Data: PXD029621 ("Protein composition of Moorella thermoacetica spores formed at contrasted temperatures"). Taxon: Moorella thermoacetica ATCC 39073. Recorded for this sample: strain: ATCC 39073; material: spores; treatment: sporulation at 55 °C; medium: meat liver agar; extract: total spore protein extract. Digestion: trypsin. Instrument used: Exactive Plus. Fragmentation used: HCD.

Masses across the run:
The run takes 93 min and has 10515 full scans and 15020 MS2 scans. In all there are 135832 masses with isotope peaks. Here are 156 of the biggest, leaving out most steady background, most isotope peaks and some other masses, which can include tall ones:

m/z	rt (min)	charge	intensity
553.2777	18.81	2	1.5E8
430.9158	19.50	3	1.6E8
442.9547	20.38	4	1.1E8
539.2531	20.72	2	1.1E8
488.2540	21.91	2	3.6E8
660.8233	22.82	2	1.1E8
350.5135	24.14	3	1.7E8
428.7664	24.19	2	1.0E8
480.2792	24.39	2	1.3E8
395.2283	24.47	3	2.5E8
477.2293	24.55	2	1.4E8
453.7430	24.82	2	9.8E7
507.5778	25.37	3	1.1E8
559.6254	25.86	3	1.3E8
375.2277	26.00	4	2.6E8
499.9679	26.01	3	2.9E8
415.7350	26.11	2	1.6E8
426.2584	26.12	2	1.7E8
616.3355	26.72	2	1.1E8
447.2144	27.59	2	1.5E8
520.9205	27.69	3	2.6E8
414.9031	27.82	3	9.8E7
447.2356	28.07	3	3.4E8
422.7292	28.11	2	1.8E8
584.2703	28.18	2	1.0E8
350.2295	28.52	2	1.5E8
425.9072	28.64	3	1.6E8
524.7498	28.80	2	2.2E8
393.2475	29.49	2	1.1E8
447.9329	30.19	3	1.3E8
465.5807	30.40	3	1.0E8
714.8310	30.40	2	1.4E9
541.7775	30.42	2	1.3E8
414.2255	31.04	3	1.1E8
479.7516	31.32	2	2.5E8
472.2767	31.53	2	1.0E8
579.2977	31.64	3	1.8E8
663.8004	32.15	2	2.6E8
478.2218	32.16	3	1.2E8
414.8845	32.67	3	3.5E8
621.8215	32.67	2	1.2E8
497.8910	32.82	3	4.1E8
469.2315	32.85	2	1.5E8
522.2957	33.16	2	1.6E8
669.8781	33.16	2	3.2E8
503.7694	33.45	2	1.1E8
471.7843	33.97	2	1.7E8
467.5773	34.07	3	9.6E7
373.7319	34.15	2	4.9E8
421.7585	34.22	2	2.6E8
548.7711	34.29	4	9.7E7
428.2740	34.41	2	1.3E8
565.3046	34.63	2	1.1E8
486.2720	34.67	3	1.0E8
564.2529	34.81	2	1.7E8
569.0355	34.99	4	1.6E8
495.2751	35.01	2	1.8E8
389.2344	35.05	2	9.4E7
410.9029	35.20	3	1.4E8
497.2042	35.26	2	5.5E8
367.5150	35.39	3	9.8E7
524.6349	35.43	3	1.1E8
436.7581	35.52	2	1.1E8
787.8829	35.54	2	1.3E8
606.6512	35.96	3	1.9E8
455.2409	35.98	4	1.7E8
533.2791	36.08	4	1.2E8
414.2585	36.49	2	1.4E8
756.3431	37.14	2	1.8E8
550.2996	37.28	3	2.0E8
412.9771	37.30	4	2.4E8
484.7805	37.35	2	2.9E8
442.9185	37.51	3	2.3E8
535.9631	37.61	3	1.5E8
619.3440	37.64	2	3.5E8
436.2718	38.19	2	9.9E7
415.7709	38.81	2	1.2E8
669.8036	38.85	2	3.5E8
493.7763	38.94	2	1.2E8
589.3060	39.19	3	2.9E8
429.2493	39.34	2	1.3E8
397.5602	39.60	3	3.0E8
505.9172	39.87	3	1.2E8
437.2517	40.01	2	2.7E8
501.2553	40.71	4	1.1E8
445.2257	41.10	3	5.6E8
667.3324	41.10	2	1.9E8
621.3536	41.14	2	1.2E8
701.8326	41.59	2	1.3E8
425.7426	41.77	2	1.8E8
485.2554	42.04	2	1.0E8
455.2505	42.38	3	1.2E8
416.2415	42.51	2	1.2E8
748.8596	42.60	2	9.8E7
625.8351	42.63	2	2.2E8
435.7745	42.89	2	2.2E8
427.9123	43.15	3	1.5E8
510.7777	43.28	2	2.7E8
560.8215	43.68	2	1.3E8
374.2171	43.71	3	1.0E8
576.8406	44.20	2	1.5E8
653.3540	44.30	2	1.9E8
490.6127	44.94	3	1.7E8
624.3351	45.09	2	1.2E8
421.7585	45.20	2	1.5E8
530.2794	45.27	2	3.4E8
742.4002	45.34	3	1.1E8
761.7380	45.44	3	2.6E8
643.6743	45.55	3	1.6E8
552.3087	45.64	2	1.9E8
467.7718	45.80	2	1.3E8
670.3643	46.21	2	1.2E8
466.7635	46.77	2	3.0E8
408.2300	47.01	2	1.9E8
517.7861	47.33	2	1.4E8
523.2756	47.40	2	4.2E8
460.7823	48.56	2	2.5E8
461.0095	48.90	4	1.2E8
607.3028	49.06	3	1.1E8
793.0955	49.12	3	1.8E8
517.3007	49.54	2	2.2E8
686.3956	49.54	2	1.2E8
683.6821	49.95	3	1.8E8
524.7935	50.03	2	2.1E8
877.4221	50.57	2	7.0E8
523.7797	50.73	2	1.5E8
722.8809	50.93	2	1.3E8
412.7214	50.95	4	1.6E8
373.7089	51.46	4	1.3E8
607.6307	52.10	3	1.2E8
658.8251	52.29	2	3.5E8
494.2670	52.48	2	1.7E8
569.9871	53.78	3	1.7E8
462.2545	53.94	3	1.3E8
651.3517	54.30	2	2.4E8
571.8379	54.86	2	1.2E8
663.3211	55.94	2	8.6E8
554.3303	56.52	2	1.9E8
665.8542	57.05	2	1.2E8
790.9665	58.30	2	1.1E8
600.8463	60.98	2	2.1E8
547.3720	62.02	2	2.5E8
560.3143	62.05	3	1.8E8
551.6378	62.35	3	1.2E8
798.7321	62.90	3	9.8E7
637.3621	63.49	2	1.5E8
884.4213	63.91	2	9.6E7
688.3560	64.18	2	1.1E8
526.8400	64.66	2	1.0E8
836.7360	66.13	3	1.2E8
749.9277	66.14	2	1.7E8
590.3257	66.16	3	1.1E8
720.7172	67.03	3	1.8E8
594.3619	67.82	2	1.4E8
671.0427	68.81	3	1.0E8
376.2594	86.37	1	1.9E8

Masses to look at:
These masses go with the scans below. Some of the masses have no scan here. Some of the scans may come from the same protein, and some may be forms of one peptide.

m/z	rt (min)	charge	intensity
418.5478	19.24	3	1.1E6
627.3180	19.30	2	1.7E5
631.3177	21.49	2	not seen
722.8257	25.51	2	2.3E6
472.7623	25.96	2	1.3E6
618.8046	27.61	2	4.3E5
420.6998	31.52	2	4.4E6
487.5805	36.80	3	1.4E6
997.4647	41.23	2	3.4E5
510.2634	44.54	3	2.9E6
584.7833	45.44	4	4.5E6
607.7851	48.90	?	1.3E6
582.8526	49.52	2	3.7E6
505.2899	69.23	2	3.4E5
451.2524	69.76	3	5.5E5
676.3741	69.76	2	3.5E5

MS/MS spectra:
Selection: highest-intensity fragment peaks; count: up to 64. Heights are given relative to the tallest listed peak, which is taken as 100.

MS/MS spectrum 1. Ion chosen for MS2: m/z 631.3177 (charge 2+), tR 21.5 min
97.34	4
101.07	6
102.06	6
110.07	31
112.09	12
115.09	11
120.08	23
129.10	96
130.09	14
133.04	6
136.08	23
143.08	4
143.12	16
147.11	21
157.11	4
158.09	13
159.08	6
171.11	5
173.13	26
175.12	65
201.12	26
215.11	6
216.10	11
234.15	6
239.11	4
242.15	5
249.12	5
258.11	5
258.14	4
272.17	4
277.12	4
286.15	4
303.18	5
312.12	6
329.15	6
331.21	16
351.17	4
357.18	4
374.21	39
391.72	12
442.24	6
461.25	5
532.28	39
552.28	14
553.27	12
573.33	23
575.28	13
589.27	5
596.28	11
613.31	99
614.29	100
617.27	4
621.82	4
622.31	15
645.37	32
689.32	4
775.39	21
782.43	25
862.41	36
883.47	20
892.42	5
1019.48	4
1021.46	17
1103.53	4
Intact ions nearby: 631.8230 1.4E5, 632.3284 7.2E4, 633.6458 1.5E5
Assignments:
110.07  H immonium
112.09  R-NH3 immonium
136.08  Y immonium
157.11  y1-H2O
158.09  y1-NH3
159.08  b2
175.12  y1
216.10  b3
391.72  y8²⁺
442.24  y9²⁺
461.25  y5
532.28  y6
552.28  y11²⁺
589.27  a6
617.27  b6
645.37  y7
782.43  y8
883.47  y9
Peptide matches:
1) SAGYTHLAAGSAR: 98%
From: Uncharacterized protein (Moth_2138, Q2RGK9)

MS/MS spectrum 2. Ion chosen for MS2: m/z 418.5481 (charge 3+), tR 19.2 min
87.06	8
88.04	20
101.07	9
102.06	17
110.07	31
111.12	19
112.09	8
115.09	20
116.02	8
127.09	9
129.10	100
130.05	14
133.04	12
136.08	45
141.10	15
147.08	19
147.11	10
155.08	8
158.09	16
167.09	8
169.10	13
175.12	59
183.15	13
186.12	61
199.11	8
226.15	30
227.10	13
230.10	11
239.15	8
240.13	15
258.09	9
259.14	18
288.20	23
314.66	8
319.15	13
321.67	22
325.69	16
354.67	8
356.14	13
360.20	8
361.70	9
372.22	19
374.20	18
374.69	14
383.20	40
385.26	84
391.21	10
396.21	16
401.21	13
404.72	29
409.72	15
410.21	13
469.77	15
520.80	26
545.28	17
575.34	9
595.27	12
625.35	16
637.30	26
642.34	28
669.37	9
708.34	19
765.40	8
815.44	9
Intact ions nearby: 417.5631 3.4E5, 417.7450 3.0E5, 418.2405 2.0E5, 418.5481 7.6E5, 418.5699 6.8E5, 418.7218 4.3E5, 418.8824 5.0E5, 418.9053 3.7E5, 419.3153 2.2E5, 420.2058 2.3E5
Assignments:
101.07  a1
102.06  E immonium
112.09  R-NH3 immonium
133.04  C(cam) immonium
158.09  y1-NH3
169.10  b3-NH3²⁺
175.12  y1
239.15  b2-H2O
240.13  b2-NH3
288.20  y2
321.67  y5²⁺
356.14  int(PEE)
385.26  y3
545.28  y4
595.27  b5-NH3
642.34  y5
Peptide matches:
1) QKPEEPC(+57.02)PIR: 99%
From: Deoxyguanosinetriphosphate triphosphohydrolase-like protein (Moth_0622, Q2RKT7)

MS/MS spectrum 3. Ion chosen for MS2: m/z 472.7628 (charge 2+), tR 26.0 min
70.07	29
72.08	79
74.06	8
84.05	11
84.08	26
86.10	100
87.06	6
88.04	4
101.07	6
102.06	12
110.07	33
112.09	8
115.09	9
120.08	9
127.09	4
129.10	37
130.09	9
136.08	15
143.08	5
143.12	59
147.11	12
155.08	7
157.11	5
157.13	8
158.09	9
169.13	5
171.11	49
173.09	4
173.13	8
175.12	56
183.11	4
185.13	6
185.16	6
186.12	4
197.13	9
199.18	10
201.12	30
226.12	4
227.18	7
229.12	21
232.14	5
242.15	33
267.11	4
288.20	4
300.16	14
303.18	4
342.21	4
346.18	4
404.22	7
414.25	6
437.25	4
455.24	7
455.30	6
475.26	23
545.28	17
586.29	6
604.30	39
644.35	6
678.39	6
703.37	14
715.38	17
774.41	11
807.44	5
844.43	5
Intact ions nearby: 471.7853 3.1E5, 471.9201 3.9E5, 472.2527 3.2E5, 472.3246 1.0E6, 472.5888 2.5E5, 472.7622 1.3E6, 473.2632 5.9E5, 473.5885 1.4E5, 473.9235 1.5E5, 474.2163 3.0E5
Assignments:
72.08  V immonium
74.06  T immonium
84.05  E-H2O immonium
86.10  L/I immonium
102.06  E immonium
112.09  R-NH3 immonium
143.12  a2
155.08  int(AT-H2O)
157.11  y1-H2O
157.13  int(LA-CO)
158.09  y1-NH3
171.11  b2
173.09  int(AT)
175.12  y1
185.13  int(LA)
201.12  int(VE-CO)
229.12  int(VE)
232.14  y2
242.15  b3
300.16  int(AVE)
303.18  y3
404.22  y4
475.26  y5
604.30  y6
703.37  y7
774.41  y8
Peptide matches:
1) GLAVEATAGR: 99%
From: Large ribosomal subunit protein bL9 (rplI, Q2RM68)

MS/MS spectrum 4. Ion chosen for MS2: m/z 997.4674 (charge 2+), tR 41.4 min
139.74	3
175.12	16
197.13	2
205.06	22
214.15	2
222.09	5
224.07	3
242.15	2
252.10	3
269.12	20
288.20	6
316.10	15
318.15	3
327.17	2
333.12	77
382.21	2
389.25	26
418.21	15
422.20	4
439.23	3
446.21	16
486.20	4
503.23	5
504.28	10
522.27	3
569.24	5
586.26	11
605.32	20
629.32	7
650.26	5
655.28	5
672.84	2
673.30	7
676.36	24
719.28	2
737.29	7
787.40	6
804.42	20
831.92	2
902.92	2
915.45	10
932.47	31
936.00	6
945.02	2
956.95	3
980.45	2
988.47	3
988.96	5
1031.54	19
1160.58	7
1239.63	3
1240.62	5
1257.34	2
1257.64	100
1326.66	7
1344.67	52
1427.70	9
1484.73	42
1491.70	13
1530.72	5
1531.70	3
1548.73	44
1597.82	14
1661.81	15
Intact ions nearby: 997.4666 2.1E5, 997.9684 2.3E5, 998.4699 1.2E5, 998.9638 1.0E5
Assignments:
175.12  y1
205.06  b2
214.15  int(QI-CO)
242.15  int(QI)
269.12  b3-CH4SO
288.20  y2
316.10  b3-NH3
318.15  int(IGM(+15.99))
333.12  b3
382.21  b4-CH4SO
389.25  y3
418.21  a4
439.23  b5-CH4SO
446.21  b4
486.20  b5-NH3
503.23  b5
504.28  y4
586.26  b6-CH4SO
605.32  y5
629.32  y11²⁺
650.26  b6
672.84  y12²⁺
673.30  b7-CH4SO
676.36  y6
719.28  b7-H2O
737.29  b7
787.40  y7-NH3
804.42  y7
915.45  y8-NH3
932.47  y8
988.96  precursor-NH3²⁺
1031.54  y9
1160.58  y10
1239.63  y11-H2O
1240.62  y11-NH3
1257.64  y11
1326.66  y12-H2O
1344.67  y12
1427.70  y13-CH4SO
1484.73  y14-CH4SO
1491.70  y13
1530.72  y14-H2O
1531.70  y14-NH3
1548.73  y14
1597.82  y15-CH4SO
1661.81  y15
Peptide matches:
1) M(+15.99)GQIGM(+15.99)SPEVQQATDTLR: 99%
From: Deoxyguanosinetriphosphate triphosphohydrolase-like protein (Moth_0622, Q2RKT7)

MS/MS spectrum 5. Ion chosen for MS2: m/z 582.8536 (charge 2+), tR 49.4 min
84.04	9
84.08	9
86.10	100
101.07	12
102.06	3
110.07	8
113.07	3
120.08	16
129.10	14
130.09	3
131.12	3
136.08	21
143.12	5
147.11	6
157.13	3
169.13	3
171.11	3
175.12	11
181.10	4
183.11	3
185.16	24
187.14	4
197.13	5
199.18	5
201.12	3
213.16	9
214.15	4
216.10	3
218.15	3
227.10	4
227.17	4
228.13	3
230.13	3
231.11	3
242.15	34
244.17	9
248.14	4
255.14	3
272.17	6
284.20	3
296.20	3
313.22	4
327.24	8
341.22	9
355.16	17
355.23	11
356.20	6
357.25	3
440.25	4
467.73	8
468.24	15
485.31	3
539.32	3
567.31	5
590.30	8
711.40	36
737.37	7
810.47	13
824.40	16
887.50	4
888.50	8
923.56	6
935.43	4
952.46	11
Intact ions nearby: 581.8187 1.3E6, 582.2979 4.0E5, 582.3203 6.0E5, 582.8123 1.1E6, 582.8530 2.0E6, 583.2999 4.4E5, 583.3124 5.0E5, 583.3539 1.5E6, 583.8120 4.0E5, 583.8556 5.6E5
Assignments:
84.04  E-H2O immonium
84.08  K-NH3 immonium
86.10  L/I immonium
101.07  a2
102.06  E immonium
129.10  y1-H2O
130.09  y1-NH3
143.12  int(GI-CO)
147.11  y1
169.13  int(VP-CO)
171.11  int(GI)
197.13  int(VP)
199.18  int(II-CO)
214.15  a3
227.10  int(PE)
227.17  int(II)
242.15  b3
244.17  y2
284.20  int(GII)
327.24  a4
355.16  int(PEQ)
355.23  b4
356.20  y6²⁺
357.25  y3
468.24  int(PEQL)
485.31  y4
711.40  y6
810.47  y7
923.56  y8
Peptide matches:
1) AGIIVPEQLPK: 99%
From: Deoxyguanosinetriphosphate triphosphohydrolase-like protein (Moth_0622, Q2RKT7)
Probably co-isolated: VLQSFGNFPR (2+, m/z 582.81): y1 175.12, b2 213.16, y2 272.17, b3 341.22, y5 590.30, y6 737.37, y7 824.40, y8 952.46

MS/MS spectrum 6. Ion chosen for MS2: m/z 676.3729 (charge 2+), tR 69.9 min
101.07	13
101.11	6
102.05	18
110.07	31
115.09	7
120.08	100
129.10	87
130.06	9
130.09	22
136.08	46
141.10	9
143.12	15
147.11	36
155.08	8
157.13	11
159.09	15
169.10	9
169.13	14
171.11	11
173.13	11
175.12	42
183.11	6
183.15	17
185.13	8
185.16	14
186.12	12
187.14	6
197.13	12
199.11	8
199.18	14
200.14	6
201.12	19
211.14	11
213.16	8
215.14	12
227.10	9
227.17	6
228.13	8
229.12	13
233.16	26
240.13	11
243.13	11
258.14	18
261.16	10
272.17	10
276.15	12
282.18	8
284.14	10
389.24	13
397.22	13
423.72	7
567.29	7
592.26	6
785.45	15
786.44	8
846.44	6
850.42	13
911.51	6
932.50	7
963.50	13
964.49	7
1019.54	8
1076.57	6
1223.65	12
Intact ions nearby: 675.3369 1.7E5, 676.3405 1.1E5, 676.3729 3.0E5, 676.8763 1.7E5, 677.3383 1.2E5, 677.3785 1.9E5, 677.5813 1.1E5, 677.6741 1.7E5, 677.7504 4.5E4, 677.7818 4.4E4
Assignments:
101.11  a1
102.05  E immonium
120.08  F immonium
129.10  y1-H2O
130.09  y1-NH3
147.11  y1
159.09  W immonium
169.10  b2-NH3
186.12  b2
258.14  y2-H2O
276.15  y2
389.24  y3
397.22  int(PWL)
567.29  b5
785.45  y6
850.42  b7
963.50  b8
1019.54  y8
1076.57  b9
1223.65  y10
Peptide matches:
1) KGFSFPWLLEK: 99%
From: Uncharacterized protein (Moth_1668, Q2RHW9)

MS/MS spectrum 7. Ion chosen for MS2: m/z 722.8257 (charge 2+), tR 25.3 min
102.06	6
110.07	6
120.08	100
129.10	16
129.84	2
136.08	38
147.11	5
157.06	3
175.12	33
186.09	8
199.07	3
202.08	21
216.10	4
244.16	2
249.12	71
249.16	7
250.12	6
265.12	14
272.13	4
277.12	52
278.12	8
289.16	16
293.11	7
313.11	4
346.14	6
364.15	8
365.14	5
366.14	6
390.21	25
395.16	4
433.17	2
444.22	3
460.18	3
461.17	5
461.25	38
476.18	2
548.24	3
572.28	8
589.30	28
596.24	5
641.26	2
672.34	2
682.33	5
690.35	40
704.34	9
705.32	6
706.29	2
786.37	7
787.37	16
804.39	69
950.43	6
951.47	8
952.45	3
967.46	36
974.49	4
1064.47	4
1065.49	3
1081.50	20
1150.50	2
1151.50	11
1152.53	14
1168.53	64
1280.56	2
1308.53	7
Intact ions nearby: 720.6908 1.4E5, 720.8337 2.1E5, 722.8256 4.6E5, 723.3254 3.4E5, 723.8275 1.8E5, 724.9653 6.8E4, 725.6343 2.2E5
Assignments: no ion series assigned
Peptide matches: unidentified

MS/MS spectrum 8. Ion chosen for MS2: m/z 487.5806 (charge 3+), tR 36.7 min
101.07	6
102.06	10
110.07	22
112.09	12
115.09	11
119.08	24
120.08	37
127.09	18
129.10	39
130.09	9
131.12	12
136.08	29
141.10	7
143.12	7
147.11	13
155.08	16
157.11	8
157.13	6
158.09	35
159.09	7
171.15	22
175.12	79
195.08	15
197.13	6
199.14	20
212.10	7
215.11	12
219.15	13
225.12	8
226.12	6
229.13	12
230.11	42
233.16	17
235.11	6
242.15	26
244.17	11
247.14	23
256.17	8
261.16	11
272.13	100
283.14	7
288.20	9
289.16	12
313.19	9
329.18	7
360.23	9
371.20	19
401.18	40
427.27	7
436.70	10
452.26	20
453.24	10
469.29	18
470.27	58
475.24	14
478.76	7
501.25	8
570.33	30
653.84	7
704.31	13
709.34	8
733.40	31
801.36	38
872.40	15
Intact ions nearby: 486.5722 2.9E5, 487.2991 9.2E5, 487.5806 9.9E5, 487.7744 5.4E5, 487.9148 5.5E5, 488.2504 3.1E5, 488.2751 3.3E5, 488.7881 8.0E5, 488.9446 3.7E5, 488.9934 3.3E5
Assignments:
101.07  Q immonium
110.07  H immonium
112.09  R-NH3 immonium
120.08  F immonium
136.08  Y immonium
157.11  y1-H2O
158.09  y1-NH3
175.12  y1
212.10  b2-H2O
226.12  int(APG)
230.11  b2
283.14  int(APGG)
329.18  b3
360.23  int(VFI)
401.18  y7²⁺
436.70  y8²⁺
475.24  y3
704.31  y6
801.36  y7
872.40  y8
Peptide matches:
1) TQVFIAPGGDHYR: 99%
From: Deoxyguanosinetriphosphate triphosphohydrolase-like protein (Moth_0622, Q2RKT7)

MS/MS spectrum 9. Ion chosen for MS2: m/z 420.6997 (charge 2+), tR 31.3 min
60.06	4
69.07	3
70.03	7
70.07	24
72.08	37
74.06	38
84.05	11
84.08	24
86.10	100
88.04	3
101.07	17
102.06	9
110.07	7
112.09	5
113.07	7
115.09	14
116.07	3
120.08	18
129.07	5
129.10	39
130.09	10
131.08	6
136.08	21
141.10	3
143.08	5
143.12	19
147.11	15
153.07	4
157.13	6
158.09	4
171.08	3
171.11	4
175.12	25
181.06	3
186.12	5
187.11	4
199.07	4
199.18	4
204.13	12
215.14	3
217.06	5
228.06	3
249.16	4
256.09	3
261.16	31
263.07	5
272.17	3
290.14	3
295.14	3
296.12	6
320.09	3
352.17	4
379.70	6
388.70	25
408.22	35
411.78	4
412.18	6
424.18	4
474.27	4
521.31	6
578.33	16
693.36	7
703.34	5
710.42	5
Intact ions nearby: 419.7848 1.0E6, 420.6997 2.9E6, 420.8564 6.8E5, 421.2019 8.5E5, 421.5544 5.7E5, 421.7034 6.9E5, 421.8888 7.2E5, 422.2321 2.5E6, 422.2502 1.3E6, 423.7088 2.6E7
Assignments:
84.08  K-NH3 immonium
86.10  L/I immonium
88.04  D immonium
120.08  F immonium
129.10  y1-H2O
130.09  y1-NH3
147.11  y1
186.12  y2-H2O
187.11  y2-NH3
199.07  b2-CH4SO
204.13  y2
256.09  b3-CH4SO
261.16  y3
263.07  b2
320.09  b3
388.70  precursor-CH4SO²⁺
408.22  y4
412.18  precursor-NH3²⁺
521.31  y5
578.33  y6
693.36  y7
Peptide matches:
1) M(+15.99)DGIFGGK: 99%
From: Uncharacterized protein (Maut_02020, A0AAC9HIV8, Neomoorella thermoacetica)

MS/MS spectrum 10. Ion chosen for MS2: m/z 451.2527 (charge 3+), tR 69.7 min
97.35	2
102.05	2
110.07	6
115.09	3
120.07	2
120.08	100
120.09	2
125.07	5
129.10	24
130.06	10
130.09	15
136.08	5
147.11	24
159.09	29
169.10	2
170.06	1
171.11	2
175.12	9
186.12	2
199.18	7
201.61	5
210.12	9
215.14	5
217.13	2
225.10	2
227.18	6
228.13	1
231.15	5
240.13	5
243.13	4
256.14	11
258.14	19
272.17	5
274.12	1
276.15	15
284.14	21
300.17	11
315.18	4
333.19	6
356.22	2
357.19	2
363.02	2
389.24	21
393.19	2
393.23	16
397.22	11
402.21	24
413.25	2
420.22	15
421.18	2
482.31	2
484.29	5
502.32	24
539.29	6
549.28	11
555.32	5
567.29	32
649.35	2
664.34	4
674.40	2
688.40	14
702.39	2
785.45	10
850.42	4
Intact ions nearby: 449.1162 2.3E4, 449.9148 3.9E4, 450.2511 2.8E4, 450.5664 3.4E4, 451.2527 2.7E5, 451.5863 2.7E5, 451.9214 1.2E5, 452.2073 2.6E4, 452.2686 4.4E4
The same neutral mass as scan 6, at another charge and at about the same time. The peaks in common include that scan's b2, b5, b7, y1, y2, y3 and y6.
Assignments:
102.05  E immonium
120.08  F immonium
129.10  y1-H2O
130.09  y1-NH3
147.11  y1
159.09  W immonium
169.10  b2-NH3
186.12  b2
199.18  int(LL-CO)
201.61  b4-H2O²⁺
215.14  int(LE-CO)
227.18  int(LL)
243.13  int(LE)
256.14  int(PW-CO)
258.14  y2-H2O
272.17  int(WL-CO)
276.15  y2
284.14  int(PW)
300.17  int(WL)
315.18  b3-H2O
333.19  b3
356.22  int(LLE)
389.24  y3
393.23  y6²⁺
397.22  int(PWL)
402.21  b4-H2O
413.25  int(WLL)
420.22  b4
502.32  y4
539.29  a5
549.28  b5-H2O
567.29  b5
664.34  b6
688.40  y5
785.45  y6
850.42  b7
Peptide matches:
1) KGFSFPWLLEK: 99%
From: Uncharacterized protein (Moth_1668, Q2RHW9)

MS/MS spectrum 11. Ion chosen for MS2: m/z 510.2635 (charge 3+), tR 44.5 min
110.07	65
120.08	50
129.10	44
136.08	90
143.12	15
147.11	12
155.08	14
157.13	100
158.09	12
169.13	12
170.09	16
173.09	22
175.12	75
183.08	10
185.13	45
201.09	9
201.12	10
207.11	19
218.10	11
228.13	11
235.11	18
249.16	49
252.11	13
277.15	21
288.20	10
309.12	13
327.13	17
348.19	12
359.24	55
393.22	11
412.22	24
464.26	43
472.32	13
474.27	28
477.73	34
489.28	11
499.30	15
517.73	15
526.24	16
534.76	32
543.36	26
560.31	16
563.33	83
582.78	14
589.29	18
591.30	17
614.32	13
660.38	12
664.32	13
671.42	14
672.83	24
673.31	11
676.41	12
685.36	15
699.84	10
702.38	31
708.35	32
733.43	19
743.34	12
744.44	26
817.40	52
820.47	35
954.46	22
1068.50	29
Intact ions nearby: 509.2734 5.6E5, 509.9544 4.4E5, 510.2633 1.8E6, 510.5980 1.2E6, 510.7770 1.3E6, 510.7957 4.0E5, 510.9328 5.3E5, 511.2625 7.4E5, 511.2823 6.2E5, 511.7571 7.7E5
Assignments:
110.07  H immonium
136.08  Y immonium
157.13  a2
158.09  y1-NH3
175.12  y1
185.13  b2
207.11  int(AY-CO)
228.13  int(IN)
235.11  int(AY)
249.16  int(YI-CO)
252.11  int(NH)
277.15  int(YI)
288.20  y2
348.19  b3
359.24  y3
474.27  y4
477.73  y8²⁺
526.24  y9-NH3²⁺
534.76  y9²⁺
582.78  y10-NH3²⁺
589.29  y5
591.30  y10²⁺
664.32  y11-NH3²⁺
672.83  y11²⁺
699.84  y12-NH3²⁺
702.38  y6
708.35  y12²⁺
817.40  y7
954.46  y8
1068.50  y9
Peptide matches:
1) IAYINHDIDDAIR: 99%
From: Deoxyguanosinetriphosphate triphosphohydrolase-like protein (Moth_0622, Q2RKT7)

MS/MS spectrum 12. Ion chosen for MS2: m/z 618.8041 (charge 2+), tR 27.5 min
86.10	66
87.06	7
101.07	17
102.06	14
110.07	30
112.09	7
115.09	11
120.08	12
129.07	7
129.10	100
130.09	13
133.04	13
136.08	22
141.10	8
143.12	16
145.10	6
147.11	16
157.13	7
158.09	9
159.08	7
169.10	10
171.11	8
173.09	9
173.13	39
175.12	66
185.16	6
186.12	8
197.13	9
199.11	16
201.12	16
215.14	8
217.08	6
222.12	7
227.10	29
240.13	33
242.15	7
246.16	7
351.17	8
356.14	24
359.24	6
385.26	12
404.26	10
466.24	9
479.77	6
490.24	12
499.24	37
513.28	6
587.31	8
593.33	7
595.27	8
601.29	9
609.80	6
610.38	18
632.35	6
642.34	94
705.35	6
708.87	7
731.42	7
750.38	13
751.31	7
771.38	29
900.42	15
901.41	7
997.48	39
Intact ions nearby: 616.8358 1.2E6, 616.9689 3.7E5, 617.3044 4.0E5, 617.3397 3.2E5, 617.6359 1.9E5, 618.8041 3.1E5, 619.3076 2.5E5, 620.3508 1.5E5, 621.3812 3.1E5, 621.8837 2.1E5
Relative to scan 2, this peptide measures about 17.03 Da lighter. The peaks in common include scan 2's y1, y3 and y5.
Assignments:
86.10  L/I immonium
101.07  Q immonium
102.06  E immonium
112.09  R-NH3 immonium
133.04  C(cam) immonium
158.09  y1-NH3
175.12  y1
199.11  int(PE-CO)
222.12  b2-H2O
227.10  int(PE)
240.13  b2
356.14  int(PEE)
385.26  y3
490.24  y8-H2O²⁺
499.24  y8²⁺
595.27  b5
609.80  precursor-H2O²⁺
642.34  y5
771.38  y6
900.42  y7
997.48  y8
Peptide matches:
1) (-17.03)-QKPEEPC(+57.02)PIR: 99%
From: Deoxyguanosinetriphosphate triphosphohydrolase-like protein (Moth_0622, Q2RKT7)

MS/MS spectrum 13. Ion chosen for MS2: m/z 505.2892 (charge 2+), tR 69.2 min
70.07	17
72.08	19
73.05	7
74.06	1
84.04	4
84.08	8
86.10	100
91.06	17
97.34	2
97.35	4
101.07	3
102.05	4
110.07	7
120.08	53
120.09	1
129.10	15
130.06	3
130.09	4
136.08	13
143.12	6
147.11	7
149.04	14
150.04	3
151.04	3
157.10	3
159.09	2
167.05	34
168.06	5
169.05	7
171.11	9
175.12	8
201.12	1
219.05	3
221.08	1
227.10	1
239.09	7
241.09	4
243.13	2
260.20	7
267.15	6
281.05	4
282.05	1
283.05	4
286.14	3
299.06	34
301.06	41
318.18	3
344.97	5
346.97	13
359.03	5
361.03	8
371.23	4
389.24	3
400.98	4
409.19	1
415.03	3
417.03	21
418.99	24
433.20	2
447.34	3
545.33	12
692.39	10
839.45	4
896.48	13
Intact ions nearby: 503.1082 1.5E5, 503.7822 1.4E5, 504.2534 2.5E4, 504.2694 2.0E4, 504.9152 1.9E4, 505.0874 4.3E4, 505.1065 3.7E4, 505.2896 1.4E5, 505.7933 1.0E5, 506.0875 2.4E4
Assignments:
72.08  V immonium
84.04  E-H2O immonium
84.08  K-NH3 immonium
86.10  L/I immonium
102.05  E immonium
120.08  F immonium
129.10  y1-H2O
130.09  y1-NH3
143.12  a2
147.11  y1
171.11  b2
260.20  y2
286.14  int(GVE)
318.18  b3
371.23  y3-H2O
389.24  y3
409.19  int(GFFG)
433.20  int(FGVE)
545.33  y5
692.39  y6
896.48  y8
Peptide matches:
1) IGFFGVELK: 99%
From: Uncharacterized protein (Moth_1668, Q2RHW9)

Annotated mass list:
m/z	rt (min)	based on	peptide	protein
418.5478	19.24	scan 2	QKPEEPC(+57.02)PIR	Deoxyguanosinetriphosphate triphosphohydrolase-like protein (Q2RKT7)
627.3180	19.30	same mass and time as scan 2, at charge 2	QKPEEPC(+57.02)PIR	Deoxyguanosinetriphosphate triphosphohydrolase-like protein (Q2RKT7)
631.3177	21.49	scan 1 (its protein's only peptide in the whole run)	SAGYTHLAAGSAR	Uncharacterized protein (Q2RGK9) (rests on one peptide)
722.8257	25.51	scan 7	unlabelled	-
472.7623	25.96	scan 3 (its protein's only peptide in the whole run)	GLAVEATAGR	rplI (rests on one peptide)
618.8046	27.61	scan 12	(-17.03)-QKPEEPC(+57.02)PIR	Deoxyguanosinetriphosphate triphosphohydrolase-like protein (Q2RKT7)
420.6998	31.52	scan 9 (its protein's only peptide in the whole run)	M(+15.99)DGIFGGK	Uncharacterized protein (A0AAC9HIV8) (rests on one peptide)
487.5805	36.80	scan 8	TQVFIAPGGDHYR	Deoxyguanosinetriphosphate triphosphohydrolase-like protein (Q2RKT7)
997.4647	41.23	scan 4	M(+15.99)GQIGM(+15.99)SPEVQQATDTLR	Deoxyguanosinetriphosphate triphosphohydrolase-like protein (Q2RKT7)
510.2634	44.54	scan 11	IAYINHDIDDAIR	Deoxyguanosinetriphosphate triphosphohydrolase-like protein (Q2RKT7)
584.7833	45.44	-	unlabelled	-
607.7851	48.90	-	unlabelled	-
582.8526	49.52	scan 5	AGIIVPEQLPK	Deoxyguanosinetriphosphate triphosphohydrolase-like protein (Q2RKT7)
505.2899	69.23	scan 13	IGFFGVELK	Uncharacterized protein (Q2RHW9)
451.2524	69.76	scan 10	KGFSFPWLLEK	Uncharacterized protein (Q2RHW9)
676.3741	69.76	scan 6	KGFSFPWLLEK	Uncharacterized protein (Q2RHW9)

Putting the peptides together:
- Scans 2, 4, 5, 8, 11 and 12: 5 peptides of Deoxyguanosinetriphosphate triphosphohydrolase-like protein (Moth_0622, Q2RKT7). These scans cover residues 29-38, 61-73, 182-205 and 233-250 of its 329 residues.
- Scans 6, 10 and 13: 2 peptides of Uncharacterized protein (Moth_1668, Q2RHW9). These scans cover residues 8-16 and 218-228 of its 317 residues.